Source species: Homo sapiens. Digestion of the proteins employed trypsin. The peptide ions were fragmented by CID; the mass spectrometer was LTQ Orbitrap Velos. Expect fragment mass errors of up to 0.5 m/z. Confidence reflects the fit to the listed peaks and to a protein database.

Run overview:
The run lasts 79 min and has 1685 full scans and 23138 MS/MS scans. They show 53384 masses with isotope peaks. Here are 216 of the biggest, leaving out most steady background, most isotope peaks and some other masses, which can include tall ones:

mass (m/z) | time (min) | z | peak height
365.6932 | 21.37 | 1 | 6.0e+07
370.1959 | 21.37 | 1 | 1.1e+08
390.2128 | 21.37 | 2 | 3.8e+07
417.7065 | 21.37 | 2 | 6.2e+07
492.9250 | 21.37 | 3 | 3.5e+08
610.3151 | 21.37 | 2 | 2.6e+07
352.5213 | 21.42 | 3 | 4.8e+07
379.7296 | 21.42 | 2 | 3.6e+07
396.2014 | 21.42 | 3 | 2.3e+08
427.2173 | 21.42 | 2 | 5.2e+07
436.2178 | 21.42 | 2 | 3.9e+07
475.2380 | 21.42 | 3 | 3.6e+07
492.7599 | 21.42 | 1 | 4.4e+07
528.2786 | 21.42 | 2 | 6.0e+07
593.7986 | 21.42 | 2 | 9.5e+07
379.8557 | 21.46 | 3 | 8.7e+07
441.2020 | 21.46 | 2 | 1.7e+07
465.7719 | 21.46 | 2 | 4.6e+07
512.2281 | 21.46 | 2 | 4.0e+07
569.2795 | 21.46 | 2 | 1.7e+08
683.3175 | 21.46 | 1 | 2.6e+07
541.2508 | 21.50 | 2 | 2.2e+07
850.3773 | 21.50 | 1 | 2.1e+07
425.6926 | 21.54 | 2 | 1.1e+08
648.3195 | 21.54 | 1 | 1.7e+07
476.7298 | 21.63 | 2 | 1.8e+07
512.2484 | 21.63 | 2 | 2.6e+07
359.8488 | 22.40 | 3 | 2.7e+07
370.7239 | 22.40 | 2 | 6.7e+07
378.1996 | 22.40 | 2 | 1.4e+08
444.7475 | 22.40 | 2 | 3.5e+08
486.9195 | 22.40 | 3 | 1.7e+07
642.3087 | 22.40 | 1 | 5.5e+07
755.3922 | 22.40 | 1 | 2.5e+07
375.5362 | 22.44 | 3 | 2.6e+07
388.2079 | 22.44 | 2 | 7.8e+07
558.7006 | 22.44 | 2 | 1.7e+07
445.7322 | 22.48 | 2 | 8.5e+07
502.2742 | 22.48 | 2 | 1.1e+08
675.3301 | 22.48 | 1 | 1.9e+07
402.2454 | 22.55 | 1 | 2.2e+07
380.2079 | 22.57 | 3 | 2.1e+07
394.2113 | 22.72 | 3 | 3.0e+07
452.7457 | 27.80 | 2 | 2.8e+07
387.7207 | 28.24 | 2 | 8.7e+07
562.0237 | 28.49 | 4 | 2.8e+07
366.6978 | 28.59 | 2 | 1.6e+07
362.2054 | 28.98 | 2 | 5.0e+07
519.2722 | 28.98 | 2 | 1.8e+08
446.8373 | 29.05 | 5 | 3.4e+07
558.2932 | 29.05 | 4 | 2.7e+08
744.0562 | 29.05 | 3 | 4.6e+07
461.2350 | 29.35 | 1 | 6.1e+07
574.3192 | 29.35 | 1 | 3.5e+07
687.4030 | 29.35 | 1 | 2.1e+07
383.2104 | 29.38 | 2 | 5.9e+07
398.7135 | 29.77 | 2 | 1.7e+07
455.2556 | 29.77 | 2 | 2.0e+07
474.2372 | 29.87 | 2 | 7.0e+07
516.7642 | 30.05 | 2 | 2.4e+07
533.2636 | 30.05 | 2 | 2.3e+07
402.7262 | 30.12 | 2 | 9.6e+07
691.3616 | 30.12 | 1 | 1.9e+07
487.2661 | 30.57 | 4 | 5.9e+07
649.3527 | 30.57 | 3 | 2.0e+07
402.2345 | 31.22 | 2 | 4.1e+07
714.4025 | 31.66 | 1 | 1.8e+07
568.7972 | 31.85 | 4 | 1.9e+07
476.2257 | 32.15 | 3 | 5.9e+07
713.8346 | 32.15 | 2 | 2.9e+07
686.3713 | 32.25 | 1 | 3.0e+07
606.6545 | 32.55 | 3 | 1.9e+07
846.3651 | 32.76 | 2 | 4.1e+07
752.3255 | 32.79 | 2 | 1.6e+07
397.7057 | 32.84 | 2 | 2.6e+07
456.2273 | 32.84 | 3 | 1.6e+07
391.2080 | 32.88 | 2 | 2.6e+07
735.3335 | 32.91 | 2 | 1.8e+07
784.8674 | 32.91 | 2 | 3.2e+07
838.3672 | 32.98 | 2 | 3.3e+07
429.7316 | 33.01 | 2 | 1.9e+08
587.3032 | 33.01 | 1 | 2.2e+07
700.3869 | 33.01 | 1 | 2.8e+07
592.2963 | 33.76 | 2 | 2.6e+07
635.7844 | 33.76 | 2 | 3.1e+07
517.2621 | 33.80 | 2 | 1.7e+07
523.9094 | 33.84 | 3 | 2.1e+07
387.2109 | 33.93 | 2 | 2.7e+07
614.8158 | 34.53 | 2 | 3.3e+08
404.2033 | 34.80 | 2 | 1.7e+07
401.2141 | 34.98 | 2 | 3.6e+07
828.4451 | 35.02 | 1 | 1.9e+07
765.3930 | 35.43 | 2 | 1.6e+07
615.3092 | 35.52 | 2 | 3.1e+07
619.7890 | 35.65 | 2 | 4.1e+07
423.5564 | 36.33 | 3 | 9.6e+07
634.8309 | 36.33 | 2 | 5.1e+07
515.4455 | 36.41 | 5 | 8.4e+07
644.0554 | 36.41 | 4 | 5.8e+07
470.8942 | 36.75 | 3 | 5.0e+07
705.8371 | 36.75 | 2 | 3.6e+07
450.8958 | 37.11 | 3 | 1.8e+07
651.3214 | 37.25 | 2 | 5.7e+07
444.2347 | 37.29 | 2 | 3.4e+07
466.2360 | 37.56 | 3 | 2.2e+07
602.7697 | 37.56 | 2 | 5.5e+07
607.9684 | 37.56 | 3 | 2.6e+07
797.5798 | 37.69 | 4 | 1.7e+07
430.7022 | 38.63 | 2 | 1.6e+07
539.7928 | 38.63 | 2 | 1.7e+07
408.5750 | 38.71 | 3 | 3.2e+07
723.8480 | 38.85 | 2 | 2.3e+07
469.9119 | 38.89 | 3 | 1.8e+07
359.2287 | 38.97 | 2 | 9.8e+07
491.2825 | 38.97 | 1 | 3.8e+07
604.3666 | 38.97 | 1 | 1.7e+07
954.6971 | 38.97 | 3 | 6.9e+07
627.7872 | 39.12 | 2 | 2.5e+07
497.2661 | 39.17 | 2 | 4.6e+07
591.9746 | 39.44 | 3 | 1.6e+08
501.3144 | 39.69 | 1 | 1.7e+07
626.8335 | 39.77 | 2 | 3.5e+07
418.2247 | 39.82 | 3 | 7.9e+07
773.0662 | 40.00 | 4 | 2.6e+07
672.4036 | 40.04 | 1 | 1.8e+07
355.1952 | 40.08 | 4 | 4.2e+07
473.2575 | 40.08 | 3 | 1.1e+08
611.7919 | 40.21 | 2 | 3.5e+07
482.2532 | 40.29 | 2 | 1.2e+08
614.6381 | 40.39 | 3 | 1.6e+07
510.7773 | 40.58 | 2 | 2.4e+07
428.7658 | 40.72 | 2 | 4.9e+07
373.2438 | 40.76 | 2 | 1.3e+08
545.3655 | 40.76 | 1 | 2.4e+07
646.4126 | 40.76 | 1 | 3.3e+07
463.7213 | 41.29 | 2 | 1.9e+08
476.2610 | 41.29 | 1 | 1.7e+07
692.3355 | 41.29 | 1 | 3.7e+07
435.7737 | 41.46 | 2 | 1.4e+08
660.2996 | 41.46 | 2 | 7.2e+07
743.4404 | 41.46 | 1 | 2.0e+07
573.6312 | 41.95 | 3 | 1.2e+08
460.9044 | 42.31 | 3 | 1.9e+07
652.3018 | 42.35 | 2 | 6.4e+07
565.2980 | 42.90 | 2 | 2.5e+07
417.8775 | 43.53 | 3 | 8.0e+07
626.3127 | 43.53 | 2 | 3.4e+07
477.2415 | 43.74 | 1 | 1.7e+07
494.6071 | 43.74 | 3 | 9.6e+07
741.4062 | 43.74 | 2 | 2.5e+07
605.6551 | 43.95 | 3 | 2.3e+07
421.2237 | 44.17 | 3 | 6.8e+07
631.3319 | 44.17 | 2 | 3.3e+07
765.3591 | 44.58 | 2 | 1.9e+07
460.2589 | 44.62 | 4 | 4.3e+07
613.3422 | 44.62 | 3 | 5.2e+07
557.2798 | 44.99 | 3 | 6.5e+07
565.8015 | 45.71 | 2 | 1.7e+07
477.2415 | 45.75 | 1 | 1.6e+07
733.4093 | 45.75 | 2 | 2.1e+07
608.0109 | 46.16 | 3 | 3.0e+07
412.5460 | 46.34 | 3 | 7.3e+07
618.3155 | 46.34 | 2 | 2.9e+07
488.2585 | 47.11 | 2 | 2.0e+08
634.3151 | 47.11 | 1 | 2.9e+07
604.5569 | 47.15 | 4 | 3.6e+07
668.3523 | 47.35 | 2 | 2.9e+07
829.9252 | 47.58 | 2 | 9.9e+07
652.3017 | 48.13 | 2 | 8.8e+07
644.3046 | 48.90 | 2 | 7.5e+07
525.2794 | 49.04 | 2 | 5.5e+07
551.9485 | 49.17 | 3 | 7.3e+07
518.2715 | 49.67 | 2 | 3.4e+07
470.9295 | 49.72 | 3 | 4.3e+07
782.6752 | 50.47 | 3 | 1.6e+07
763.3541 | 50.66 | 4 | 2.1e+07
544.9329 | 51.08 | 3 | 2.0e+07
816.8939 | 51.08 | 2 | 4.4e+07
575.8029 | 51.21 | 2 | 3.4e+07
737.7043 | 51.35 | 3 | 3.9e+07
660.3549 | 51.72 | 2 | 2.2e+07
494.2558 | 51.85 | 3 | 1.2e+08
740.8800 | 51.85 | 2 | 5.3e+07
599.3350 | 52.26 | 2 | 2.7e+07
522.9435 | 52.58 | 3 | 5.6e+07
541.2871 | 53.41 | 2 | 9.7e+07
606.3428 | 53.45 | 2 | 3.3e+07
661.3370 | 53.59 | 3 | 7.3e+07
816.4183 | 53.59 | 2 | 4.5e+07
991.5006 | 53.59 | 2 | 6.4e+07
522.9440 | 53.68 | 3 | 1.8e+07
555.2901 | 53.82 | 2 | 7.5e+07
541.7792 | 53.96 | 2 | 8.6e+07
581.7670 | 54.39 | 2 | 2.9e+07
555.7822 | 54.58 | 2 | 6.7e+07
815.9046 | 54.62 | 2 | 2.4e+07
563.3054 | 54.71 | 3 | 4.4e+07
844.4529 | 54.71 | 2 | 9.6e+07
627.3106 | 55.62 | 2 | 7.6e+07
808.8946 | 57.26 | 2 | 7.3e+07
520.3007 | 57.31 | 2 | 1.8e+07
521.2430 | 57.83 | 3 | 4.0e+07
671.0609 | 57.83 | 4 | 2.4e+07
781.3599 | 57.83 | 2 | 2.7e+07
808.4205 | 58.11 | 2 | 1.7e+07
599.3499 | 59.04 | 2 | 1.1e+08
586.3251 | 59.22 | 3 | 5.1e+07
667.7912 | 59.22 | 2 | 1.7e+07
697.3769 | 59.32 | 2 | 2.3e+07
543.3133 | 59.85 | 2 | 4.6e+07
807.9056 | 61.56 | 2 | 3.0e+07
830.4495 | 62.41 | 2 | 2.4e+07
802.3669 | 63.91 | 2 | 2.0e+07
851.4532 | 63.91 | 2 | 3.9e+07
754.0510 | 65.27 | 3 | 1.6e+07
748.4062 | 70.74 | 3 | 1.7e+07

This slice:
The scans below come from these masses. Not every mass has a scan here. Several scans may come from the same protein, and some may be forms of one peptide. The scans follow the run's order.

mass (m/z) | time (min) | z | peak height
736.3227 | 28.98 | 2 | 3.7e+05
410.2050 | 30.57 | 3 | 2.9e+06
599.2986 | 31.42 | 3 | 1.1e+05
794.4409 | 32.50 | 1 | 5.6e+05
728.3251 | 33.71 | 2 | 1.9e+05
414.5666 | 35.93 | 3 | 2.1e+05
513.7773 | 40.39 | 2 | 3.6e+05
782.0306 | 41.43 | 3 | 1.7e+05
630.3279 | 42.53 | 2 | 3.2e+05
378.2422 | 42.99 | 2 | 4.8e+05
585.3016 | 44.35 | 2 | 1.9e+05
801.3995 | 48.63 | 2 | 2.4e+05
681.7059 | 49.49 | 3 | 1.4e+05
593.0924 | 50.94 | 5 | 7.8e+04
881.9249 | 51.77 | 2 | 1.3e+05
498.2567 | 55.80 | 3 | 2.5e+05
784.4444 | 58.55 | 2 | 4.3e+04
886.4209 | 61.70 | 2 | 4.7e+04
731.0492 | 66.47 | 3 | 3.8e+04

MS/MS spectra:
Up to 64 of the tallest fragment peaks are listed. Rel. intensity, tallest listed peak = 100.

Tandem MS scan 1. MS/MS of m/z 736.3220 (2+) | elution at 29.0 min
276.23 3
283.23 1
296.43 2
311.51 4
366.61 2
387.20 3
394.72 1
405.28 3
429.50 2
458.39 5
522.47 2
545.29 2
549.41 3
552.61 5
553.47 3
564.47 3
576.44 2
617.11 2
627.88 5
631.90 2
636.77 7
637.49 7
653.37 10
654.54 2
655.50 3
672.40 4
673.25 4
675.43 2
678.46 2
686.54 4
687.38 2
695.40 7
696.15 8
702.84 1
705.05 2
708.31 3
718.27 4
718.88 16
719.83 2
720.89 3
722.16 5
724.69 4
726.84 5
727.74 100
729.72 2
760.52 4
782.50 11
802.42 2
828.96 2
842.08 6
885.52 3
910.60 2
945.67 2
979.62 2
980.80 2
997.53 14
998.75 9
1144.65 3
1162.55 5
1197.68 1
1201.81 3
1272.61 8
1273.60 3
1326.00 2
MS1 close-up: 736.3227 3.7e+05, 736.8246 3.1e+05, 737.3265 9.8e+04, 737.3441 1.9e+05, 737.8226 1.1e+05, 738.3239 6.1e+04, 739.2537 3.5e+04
Peptide: QAAGM[+15.9949]SQETFEEK
ID confidence: 0.99
Labelled peaks: y2 at 276.23, y3 at 405.28, y5 at 653.37, y6 at 782.50, y7 at 910.60, y8 at 997.53, y9 at 1144.65, y11 at 1272.61, y3-H2O at 387.20, b5-NH3 at 458.39, b6-NH3 at 545.29, b7-NH3 at 673.25, b8-NH3 at 802.42, prec-H2O²⁺ at 727.74, y5 M+1 at 654.54, y11 M+1 at 1273.60

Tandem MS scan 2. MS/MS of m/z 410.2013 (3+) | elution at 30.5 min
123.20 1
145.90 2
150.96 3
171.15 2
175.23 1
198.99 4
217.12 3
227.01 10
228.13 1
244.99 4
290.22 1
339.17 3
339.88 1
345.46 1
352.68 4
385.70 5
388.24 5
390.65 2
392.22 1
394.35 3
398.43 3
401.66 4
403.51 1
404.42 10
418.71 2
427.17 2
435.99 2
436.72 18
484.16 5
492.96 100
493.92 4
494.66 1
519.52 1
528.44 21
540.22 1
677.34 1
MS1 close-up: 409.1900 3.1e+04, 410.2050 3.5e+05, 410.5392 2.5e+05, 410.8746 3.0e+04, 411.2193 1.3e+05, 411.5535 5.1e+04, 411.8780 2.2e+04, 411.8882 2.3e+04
Peptide: MLFTGYPEDR
ID confidence: 0.35
Labelled peaks: b2 at 244.99, b2-H2O at 227.01, b4 or y8²⁺ at 492.96, prec-H2O³⁺ at 404.42

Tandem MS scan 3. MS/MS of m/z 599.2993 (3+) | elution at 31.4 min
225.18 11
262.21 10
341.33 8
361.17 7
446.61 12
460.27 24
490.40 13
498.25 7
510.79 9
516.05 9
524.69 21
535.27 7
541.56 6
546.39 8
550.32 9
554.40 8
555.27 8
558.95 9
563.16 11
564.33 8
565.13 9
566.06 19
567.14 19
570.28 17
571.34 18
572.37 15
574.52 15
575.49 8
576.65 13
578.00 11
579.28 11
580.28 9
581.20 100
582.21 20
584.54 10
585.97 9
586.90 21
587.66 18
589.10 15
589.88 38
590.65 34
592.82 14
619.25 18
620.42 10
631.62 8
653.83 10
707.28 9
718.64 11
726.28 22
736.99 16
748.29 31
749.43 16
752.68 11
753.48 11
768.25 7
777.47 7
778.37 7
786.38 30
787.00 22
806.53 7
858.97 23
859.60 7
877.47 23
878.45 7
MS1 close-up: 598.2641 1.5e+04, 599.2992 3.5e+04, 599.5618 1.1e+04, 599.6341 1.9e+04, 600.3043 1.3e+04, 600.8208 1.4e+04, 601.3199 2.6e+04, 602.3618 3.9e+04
Peptide: SHVKEPAGLEEEEVSR
ID confidence: 0.99
Labelled peaks: y2 at 262.21, y3 at 361.17, y4 at 490.40, y5 at 619.25, y6 at 748.29, y7 at 877.47, y13²⁺ at 736.99, y14²⁺ at 786.38, b2 at 225.18, b5 at 581.20, b8 at 806.53, b9²⁺ at 460.27, b12²⁺ at 653.83, b13²⁺ at 718.64, y14-H2O²⁺ at 777.47, b5-H2O at 563.16, b5 M+1 at 582.21, y5 M+1 at 620.42, y7 M+1 at 878.45

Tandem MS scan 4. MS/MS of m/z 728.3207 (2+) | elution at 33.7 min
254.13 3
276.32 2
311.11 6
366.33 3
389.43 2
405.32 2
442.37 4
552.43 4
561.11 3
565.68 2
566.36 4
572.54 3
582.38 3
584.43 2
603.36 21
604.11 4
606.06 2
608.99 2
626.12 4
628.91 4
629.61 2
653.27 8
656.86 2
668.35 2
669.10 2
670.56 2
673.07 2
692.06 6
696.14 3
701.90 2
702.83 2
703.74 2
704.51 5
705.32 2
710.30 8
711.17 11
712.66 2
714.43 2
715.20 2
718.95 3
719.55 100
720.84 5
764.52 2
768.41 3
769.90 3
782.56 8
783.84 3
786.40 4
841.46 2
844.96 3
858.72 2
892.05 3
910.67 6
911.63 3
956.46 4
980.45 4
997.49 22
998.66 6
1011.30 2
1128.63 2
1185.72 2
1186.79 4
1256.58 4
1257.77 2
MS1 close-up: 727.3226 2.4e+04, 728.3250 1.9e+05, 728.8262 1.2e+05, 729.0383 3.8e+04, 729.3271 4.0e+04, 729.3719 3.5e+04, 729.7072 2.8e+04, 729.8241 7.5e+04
Relative to scan 1, the neutral mass is about 16.00 Da lighter. Shared peaks include scan 1's y2, y3, y5, y6 and y8. Shifted by that mass: scan 1's y9 to 1128.63, y11 to 1256.58.
Peptide: QAAGMSQETFEEK
ID confidence: 0.99
Labelled peaks: y2 at 276.32, y3 at 405.32, y4 at 552.43, y5 at 653.27, y6 at 782.56, y8 at 997.49, y9 at 1128.63, y10 at 1185.72, y11 at 1256.58, y6-H2O at 764.52, y8-NH3 at 980.45, b3-NH3 at 254.13, b4-NH3 at 311.11, b5-NH3 at 442.37, b8-NH3 at 786.40, prec-H2O²⁺ at 719.55, y8 M+1 at 998.66, y11 M+1 at 1257.77

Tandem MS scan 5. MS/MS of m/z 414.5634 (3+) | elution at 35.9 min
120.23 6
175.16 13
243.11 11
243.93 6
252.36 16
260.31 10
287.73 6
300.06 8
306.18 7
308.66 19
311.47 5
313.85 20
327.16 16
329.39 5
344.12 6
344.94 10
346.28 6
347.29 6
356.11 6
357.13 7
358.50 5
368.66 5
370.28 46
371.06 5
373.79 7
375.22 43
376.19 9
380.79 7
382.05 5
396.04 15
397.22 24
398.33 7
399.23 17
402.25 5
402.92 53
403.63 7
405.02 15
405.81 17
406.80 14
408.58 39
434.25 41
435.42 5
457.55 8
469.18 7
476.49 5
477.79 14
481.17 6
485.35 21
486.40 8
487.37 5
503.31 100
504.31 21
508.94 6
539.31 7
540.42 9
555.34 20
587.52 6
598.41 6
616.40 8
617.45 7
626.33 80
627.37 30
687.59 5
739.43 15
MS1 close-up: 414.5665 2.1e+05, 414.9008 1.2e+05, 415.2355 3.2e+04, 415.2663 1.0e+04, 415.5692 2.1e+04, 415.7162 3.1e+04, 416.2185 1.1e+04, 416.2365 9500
Peptide: KAEPEALQSLR
ID confidence: 0.99
Labelled peaks: y1 at 175.16, y3 at 375.22, y4 at 503.31, y4²⁺ at 252.36, y5 at 616.40, y5²⁺ at 308.66, y8²⁺ at 457.55, b5 at 555.34, b6 at 626.33, b6²⁺ at 313.85, b7 at 739.43, b7²⁺ at 370.28, b8²⁺ at 434.25, b9²⁺ at 477.79, y4-H2O at 485.35, y3 M+1 at 376.19, y4-H2O M+1 at 486.40, y4 M+1 at 504.31, b6 M+1 at 627.37

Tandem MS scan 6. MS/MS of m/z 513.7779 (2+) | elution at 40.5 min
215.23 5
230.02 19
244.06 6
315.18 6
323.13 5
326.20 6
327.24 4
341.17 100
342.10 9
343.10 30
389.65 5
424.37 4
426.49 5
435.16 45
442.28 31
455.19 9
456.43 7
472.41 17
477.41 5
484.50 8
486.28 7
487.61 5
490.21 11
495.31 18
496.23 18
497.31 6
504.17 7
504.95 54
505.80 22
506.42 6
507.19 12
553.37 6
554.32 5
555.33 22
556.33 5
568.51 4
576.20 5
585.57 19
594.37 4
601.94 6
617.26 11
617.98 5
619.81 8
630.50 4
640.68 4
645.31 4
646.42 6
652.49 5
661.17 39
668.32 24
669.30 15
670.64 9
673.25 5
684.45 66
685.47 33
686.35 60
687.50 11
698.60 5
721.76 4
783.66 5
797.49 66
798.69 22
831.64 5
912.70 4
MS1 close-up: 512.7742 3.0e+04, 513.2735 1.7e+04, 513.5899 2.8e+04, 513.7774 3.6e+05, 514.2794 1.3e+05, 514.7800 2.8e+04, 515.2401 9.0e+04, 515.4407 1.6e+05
Peptide: NDIELTPPK
ID confidence: 0.99
Labelled peaks: y2 at 244.06, y3 at 341.17, y4 at 442.28, y5 at 555.33, y6 at 684.45, y7 at 797.49, b2 at 230.02, b3 at 343.10, b4 at 472.41, b6 at 686.35, y3-H2O at 323.13, y4-H2O at 424.37, b3-NH3 at 326.20, b4-NH3 at 455.19, b6-H2O at 668.32, a3 at 315.18, prec-H2O²⁺ at 504.95, y5 M+1 at 556.33, y6 M+1 at 685.47, b6 M+1 at 687.50, y7 M+1 at 798.69

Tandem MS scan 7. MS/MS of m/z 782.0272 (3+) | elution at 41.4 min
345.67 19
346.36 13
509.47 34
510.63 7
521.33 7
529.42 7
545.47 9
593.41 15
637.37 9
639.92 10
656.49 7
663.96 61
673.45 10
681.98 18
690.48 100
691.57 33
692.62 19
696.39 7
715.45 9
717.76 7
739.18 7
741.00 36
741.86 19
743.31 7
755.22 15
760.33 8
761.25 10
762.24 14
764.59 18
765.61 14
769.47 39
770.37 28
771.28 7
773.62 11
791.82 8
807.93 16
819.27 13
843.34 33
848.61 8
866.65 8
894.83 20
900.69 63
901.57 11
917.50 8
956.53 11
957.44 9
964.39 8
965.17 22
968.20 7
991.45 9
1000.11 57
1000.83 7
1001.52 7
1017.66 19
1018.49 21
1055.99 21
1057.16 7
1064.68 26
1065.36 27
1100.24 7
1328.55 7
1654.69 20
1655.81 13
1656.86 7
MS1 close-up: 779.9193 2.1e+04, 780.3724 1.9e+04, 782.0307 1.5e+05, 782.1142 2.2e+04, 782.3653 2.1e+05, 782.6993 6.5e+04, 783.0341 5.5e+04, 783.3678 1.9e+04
Peptide: SEEAQDM[+15.9949]GPGPPDPTEPPLHVK
ID confidence: 0.99
Labelled peaks: y5 at 593.41, y6 at 690.48, y6²⁺ at 345.67, y9 at 1017.66, y9²⁺ at 509.47, y12²⁺ at 663.96, y14²⁺ at 741.00, y15²⁺ at 769.47, y16²⁺ at 843.34, y17²⁺ at 900.69, y18²⁺ at 964.39, y19²⁺ at 1000.11, y20²⁺ at 1064.68, b5 at 545.47, b10 at 1018.49, b16 at 1654.69, y6-NH3 at 673.45, b10-NH3 at 1001.52, y6 M+1 at 691.57, b16 M+1 at 1655.81

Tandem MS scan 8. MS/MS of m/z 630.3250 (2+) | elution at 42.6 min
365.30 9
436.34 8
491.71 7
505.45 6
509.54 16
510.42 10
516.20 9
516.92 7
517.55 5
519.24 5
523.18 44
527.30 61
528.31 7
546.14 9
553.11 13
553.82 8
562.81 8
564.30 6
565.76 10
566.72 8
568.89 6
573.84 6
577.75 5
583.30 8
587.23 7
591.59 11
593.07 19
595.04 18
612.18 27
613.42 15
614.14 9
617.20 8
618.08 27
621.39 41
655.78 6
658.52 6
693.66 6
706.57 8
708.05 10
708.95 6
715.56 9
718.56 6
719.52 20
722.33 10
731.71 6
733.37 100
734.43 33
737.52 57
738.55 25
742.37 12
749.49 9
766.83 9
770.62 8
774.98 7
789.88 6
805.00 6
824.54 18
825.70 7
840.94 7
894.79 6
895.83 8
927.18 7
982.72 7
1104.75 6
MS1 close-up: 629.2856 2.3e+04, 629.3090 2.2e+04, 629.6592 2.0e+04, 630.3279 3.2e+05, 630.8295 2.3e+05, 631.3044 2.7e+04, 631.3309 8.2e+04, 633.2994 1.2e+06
Peptide: LIATQPISASDSG
ID confidence: 0.90
Labelled peaks: y4 at 365.30, y5 at 436.34, y6 at 523.18, y8 at 733.37, b5 at 527.30, b7 at 737.52, b8 at 824.54, b10 at 982.72, b7-H2O at 719.52, prec-H2O²⁺ at 621.39, b5 M+1 at 528.31, y8 M+1 at 734.43, b7 M+1 at 738.55, b8 M+1 at 825.70

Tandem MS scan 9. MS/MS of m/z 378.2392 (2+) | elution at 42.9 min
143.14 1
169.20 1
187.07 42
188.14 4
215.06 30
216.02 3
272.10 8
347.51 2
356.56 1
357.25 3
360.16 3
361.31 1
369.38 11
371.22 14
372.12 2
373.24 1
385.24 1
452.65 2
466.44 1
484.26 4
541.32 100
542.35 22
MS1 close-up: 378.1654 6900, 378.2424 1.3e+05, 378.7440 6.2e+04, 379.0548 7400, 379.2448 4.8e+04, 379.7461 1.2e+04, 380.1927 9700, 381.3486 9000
Peptide: TLGLVPR
ID confidence: 0.90
Labelled peaks: y3 at 371.22, y5 at 541.32, b2 at 215.06, b4 at 385.24, a2 at 187.07, a4 at 357.25, prec-H2O²⁺ at 369.38, y3 M+1 at 372.12, y5 M+1 at 542.35

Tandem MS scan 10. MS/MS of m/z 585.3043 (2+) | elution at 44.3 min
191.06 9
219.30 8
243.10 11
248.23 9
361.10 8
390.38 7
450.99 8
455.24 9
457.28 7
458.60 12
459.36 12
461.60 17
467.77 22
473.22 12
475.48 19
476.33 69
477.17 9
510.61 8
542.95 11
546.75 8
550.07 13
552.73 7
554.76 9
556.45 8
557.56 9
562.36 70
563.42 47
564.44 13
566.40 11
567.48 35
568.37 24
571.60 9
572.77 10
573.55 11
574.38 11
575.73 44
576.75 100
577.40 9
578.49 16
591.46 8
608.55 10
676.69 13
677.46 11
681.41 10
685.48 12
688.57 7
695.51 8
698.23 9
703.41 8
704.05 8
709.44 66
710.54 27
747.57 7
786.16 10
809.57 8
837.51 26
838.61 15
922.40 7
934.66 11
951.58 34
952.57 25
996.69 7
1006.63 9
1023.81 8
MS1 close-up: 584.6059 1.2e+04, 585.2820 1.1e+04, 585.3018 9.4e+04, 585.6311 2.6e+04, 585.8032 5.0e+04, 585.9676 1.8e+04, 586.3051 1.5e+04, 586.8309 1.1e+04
Peptide: AFNQFSNLTK
ID confidence: 0.99
Labelled peaks: y2 at 248.23, y4 at 475.48, y5 at 562.36, y6 at 709.44, y7 at 837.51, y8 at 951.58, y8²⁺ at 476.33, y9²⁺ at 550.07, b2 at 219.30, b6 at 695.51, b7 at 809.57, b8 at 922.40, y4-H2O at 457.28, prec-H2O²⁺ at 576.75, y6 M+1 at 710.54, y7 M+1 at 838.61, y8 M+1 at 952.57

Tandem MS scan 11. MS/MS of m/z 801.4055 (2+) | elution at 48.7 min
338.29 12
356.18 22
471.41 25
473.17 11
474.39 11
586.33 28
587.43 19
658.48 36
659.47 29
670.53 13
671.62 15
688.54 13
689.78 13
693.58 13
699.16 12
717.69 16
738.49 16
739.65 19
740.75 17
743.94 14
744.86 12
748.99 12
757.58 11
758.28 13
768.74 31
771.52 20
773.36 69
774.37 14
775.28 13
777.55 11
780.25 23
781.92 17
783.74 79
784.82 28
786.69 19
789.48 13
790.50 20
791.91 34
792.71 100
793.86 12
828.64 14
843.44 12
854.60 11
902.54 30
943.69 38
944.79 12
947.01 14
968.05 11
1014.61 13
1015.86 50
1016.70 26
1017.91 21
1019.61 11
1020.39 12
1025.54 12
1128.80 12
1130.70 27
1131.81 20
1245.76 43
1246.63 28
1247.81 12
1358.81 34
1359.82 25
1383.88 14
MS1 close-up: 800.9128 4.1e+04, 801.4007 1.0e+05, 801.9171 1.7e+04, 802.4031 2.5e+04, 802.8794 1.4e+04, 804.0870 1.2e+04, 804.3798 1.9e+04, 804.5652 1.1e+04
Peptide: N[+0.9840]KLNDLEDALQQAK at M+1
ID confidence: 0.60
Also possible: NKLN[+0.9840]DLEDALQQ[+0.9840]AK (0.10); NKLN[+0.9840]DLEDALQ[+0.9840]QAK (0.10)
Labelled peaks (first sequence): y4 at 474.39, y6 at 658.48, y7 at 773.36, y8 at 902.54, y9 at 1015.86, y10 at 1130.70, b4 at 471.41, b5 at 586.33, b7 at 828.64, b8 at 943.69, b9 at 1014.61, b12 at 1383.88, a6 at 671.62, prec-H2O²⁺ at 791.91, y7 M+1 at 774.37, b8 M+1 at 944.79, y9 M+1 at 1016.70, y10 M+1 at 1131.81

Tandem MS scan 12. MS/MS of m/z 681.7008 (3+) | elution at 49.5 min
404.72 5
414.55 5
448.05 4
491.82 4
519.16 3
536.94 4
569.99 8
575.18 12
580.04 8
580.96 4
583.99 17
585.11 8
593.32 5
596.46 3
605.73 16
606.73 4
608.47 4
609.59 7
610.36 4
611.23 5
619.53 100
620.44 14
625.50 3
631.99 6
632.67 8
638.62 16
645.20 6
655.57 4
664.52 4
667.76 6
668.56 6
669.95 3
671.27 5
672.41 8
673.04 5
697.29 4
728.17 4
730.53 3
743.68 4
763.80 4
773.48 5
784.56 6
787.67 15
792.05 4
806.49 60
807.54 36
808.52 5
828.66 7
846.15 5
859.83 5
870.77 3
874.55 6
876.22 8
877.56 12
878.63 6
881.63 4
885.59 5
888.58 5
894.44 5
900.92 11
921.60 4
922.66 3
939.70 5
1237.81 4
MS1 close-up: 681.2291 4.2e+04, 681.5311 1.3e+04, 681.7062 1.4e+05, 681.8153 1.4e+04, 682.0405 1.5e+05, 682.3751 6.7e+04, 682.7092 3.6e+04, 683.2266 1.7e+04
Peptide: ARAPDAFVGPALAPAPAPEPK
ID confidence: 0.90
Labelled peaks: y6 at 638.62, y8 at 806.49, y9 at 877.56, y12²⁺ at 580.04, y13²⁺ at 608.47, b8 at 828.66, b9 at 885.59, b12²⁺ at 583.99, b13 at 1237.81, b13²⁺ at 619.53, b17²⁺ at 787.67, b19²⁺ at 900.92, b12-H2O²⁺ at 575.18, y8 M+1 at 807.54, y9 M+1 at 878.63

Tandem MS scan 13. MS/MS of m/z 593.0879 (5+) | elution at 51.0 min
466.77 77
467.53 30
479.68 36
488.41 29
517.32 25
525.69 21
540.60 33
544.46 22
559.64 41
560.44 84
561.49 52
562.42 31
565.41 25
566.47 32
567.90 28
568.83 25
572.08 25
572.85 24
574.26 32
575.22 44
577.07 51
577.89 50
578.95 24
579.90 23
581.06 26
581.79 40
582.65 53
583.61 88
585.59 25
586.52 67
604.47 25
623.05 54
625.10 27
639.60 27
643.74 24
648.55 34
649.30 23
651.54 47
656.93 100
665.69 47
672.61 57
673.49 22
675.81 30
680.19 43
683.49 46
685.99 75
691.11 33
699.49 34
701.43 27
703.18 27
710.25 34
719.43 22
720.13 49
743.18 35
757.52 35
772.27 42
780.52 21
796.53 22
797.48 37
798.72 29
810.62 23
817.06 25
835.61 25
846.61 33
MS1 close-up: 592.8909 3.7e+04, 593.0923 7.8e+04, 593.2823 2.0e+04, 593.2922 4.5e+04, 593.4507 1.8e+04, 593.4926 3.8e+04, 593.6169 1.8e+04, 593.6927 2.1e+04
Peptide: unknown

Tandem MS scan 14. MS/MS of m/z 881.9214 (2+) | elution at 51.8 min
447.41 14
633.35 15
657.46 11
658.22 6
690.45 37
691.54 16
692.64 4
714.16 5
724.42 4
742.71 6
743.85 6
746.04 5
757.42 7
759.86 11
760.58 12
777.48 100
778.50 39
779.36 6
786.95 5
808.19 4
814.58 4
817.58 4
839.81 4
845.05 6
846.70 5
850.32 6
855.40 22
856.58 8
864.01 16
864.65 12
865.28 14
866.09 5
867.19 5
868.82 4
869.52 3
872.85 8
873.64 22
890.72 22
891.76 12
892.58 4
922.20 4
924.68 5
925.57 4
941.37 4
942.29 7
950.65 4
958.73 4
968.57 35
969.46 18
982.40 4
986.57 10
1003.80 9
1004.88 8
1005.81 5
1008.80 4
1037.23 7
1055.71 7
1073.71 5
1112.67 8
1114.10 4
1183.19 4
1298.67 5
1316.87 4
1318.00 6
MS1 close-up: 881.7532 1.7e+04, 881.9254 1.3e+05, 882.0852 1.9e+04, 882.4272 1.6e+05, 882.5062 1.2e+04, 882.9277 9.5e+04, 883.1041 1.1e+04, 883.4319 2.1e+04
Peptide: not identified

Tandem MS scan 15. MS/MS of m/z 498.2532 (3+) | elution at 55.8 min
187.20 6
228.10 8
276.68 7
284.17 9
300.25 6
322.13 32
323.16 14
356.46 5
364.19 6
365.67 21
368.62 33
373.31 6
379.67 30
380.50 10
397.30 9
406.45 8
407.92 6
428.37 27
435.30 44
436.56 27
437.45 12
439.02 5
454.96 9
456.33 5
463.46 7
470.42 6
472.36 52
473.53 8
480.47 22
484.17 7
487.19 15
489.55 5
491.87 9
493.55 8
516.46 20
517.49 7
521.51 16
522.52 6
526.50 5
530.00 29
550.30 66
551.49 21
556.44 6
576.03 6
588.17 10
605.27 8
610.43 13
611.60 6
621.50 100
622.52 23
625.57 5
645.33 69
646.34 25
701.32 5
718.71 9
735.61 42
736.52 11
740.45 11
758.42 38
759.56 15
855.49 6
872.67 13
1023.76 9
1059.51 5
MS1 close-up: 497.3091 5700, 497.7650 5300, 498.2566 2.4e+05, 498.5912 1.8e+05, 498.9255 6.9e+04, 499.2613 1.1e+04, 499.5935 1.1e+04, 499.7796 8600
Peptide: unassigned

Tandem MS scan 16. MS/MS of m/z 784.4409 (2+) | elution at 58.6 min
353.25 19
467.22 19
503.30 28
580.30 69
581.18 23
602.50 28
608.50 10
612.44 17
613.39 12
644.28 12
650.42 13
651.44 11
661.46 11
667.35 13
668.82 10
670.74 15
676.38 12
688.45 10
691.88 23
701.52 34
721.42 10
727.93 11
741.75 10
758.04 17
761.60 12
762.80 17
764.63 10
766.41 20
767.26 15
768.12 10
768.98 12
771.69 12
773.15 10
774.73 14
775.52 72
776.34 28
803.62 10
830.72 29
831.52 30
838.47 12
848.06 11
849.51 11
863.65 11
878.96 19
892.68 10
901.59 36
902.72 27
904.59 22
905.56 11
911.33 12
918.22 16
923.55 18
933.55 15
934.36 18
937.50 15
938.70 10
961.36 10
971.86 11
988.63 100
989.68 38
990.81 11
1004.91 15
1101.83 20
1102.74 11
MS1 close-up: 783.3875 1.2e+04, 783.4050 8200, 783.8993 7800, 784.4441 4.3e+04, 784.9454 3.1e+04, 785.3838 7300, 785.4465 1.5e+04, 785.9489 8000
Peptide: [-17.0265]-QGIANLSAEVVSLKR
ID confidence: 0.99
Labelled peaks: y4 at 503.30, y5 at 602.50, y6 at 701.52, y7 at 830.72, y8 at 901.59, y9 at 988.63, y10 at 1101.83, b4 at 353.25, b5 at 467.22, b6 at 580.30, b7 at 667.35, b7-NH3 at 650.42, b8-NH3 at 721.42, b9-H2O at 849.51, prec-H2O²⁺ at 775.52, b6 M+1 at 581.18, y8 M+1 at 902.72, y9 M+1 at 989.68, y10 M+1 at 1102.74

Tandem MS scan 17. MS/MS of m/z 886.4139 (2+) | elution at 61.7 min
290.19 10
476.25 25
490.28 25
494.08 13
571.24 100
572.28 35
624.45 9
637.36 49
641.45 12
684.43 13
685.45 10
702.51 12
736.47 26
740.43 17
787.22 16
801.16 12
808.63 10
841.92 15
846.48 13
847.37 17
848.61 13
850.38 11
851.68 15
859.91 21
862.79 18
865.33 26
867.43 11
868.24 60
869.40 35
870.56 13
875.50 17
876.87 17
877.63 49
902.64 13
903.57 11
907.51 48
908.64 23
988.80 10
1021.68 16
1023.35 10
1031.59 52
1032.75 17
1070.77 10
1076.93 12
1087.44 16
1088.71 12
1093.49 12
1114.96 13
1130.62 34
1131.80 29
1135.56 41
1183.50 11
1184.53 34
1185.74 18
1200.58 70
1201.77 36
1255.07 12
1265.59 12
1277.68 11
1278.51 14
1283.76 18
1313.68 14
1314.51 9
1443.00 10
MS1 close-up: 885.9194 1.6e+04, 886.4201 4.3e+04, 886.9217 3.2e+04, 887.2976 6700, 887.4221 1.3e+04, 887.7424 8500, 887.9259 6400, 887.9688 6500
Peptide: DVMLENYGNVFSLDR
ID confidence: 0.99
Labelled peaks: y2 at 290.19, y4 at 490.28, y5 at 637.36, y6 at 736.47, y7 at 850.38, y8 at 907.51, y10 at 1184.53, y11 at 1313.68, b7 at 865.33, b10 at 1135.56, b6-H2O at 684.43, b7-H2O at 847.37, b11-NH3 at 1265.59, prec-H2O²⁺ at 877.63, y8 M+1 at 908.64, y11 M+1 at 1314.51

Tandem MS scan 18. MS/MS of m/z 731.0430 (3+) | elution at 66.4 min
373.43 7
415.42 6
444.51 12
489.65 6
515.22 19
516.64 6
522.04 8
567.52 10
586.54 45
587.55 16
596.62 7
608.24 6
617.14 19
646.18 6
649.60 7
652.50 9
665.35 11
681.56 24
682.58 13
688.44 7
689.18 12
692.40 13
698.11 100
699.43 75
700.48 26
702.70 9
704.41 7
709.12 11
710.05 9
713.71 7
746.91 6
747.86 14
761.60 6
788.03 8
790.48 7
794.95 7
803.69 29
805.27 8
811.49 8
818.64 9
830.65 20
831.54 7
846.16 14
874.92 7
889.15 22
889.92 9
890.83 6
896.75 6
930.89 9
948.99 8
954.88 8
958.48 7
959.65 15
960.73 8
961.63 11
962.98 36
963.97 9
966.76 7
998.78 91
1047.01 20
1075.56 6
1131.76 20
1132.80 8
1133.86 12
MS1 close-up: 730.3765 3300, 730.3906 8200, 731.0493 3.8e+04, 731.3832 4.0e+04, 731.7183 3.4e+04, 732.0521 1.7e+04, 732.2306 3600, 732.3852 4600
Peptide: VPAFSDKDSLGDEMLAAALLK
ID confidence: 0.99
Labelled peaks: y4 at 444.51, y5 at 515.22, y6 at 586.54, y7 at 699.43, y8 at 830.65, y9 at 959.65, y11 at 1131.76, y15²⁺ at 788.03, y17²⁺ at 889.15, y18²⁺ at 962.98, y20²⁺ at 1047.01, y20³⁺ at 698.11, b4 at 415.42, b12²⁺ at 617.14, b14²⁺ at 746.91, b15²⁺ at 803.69, b19²⁺ at 966.76, b13²⁺ or y7-H2O at 681.56, y6 M+1 at 587.55, y7 M+1 at 700.48, y8 M+1 at 831.54, y9 M+1 at 960.73, y11 M+1 at 1132.80

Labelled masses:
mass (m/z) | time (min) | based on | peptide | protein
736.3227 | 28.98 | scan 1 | QAAGM[+15.9949]SQETFEEK | MCPH1
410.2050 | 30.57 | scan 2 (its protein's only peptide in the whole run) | MLFTGYPEDR (only a guess) | ALMS1, if the peptide is right (rests on one peptide)
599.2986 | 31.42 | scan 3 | SHVKEPAGLEEEEVSR | ZBTB48
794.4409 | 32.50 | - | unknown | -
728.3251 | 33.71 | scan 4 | QAAGMSQETFEEK | MCPH1
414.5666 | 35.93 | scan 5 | KAEPEALQSLR | MSL3
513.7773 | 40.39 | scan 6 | NDIELTPPK | L3MBTL2
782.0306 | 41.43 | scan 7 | SEEAQDM[+15.9949]GPGPPDPTEPPLHVK | KLF1
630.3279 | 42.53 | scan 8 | LIATQPISASDSG | NFIL3
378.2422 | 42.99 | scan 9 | TLGLVPR | ZBTB48
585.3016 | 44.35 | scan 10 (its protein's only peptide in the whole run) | AFNQFSNLTK | ZNF273 (or a close relative) (rests on one peptide)
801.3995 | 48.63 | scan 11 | N[+0.9840]KLNDLEDALQQAK at M+1 (modification uncertain) | KRT1 (or a close relative), a contaminant
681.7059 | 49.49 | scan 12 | ARAPDAFVGPALAPAPAPEPK | KLF1
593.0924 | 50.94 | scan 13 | unknown | -
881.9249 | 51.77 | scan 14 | unknown | -
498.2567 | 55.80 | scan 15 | unknown | -
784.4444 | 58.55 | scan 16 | [-17.0265]-QGIANLSAEVVSLKR | NFIL3
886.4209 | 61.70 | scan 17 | DVMLENYGNVFSLDR | ZNF3
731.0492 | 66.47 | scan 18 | VPAFSDKDSLGDEMLAAALLK | ZNF3

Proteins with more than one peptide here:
- Scans 3 and 9: 2 peptides of Zinc finger and BTB domain-containing protein 48 (ZBTB48, P10074). These scans cover residues 140-162 of its 688 residues.
- Scans 7 and 12: 2 peptides of Krueppel-like factor 1 (KLF1, Q13351). These scans cover residues 33-54 and 142-162 of its 362 residues.
- Scans 8 and 16: 2 peptides of Nuclear factor interleukin-3-regulated protein (NFIL3, Q16649). These scans cover residues 435-462 of its 462 residues.
- Scans 17 and 18: 2 peptides of Zinc finger protein 3 (ZNF3, P17036). These scans cover residues 24-44 and 78-92 of its 446 residues.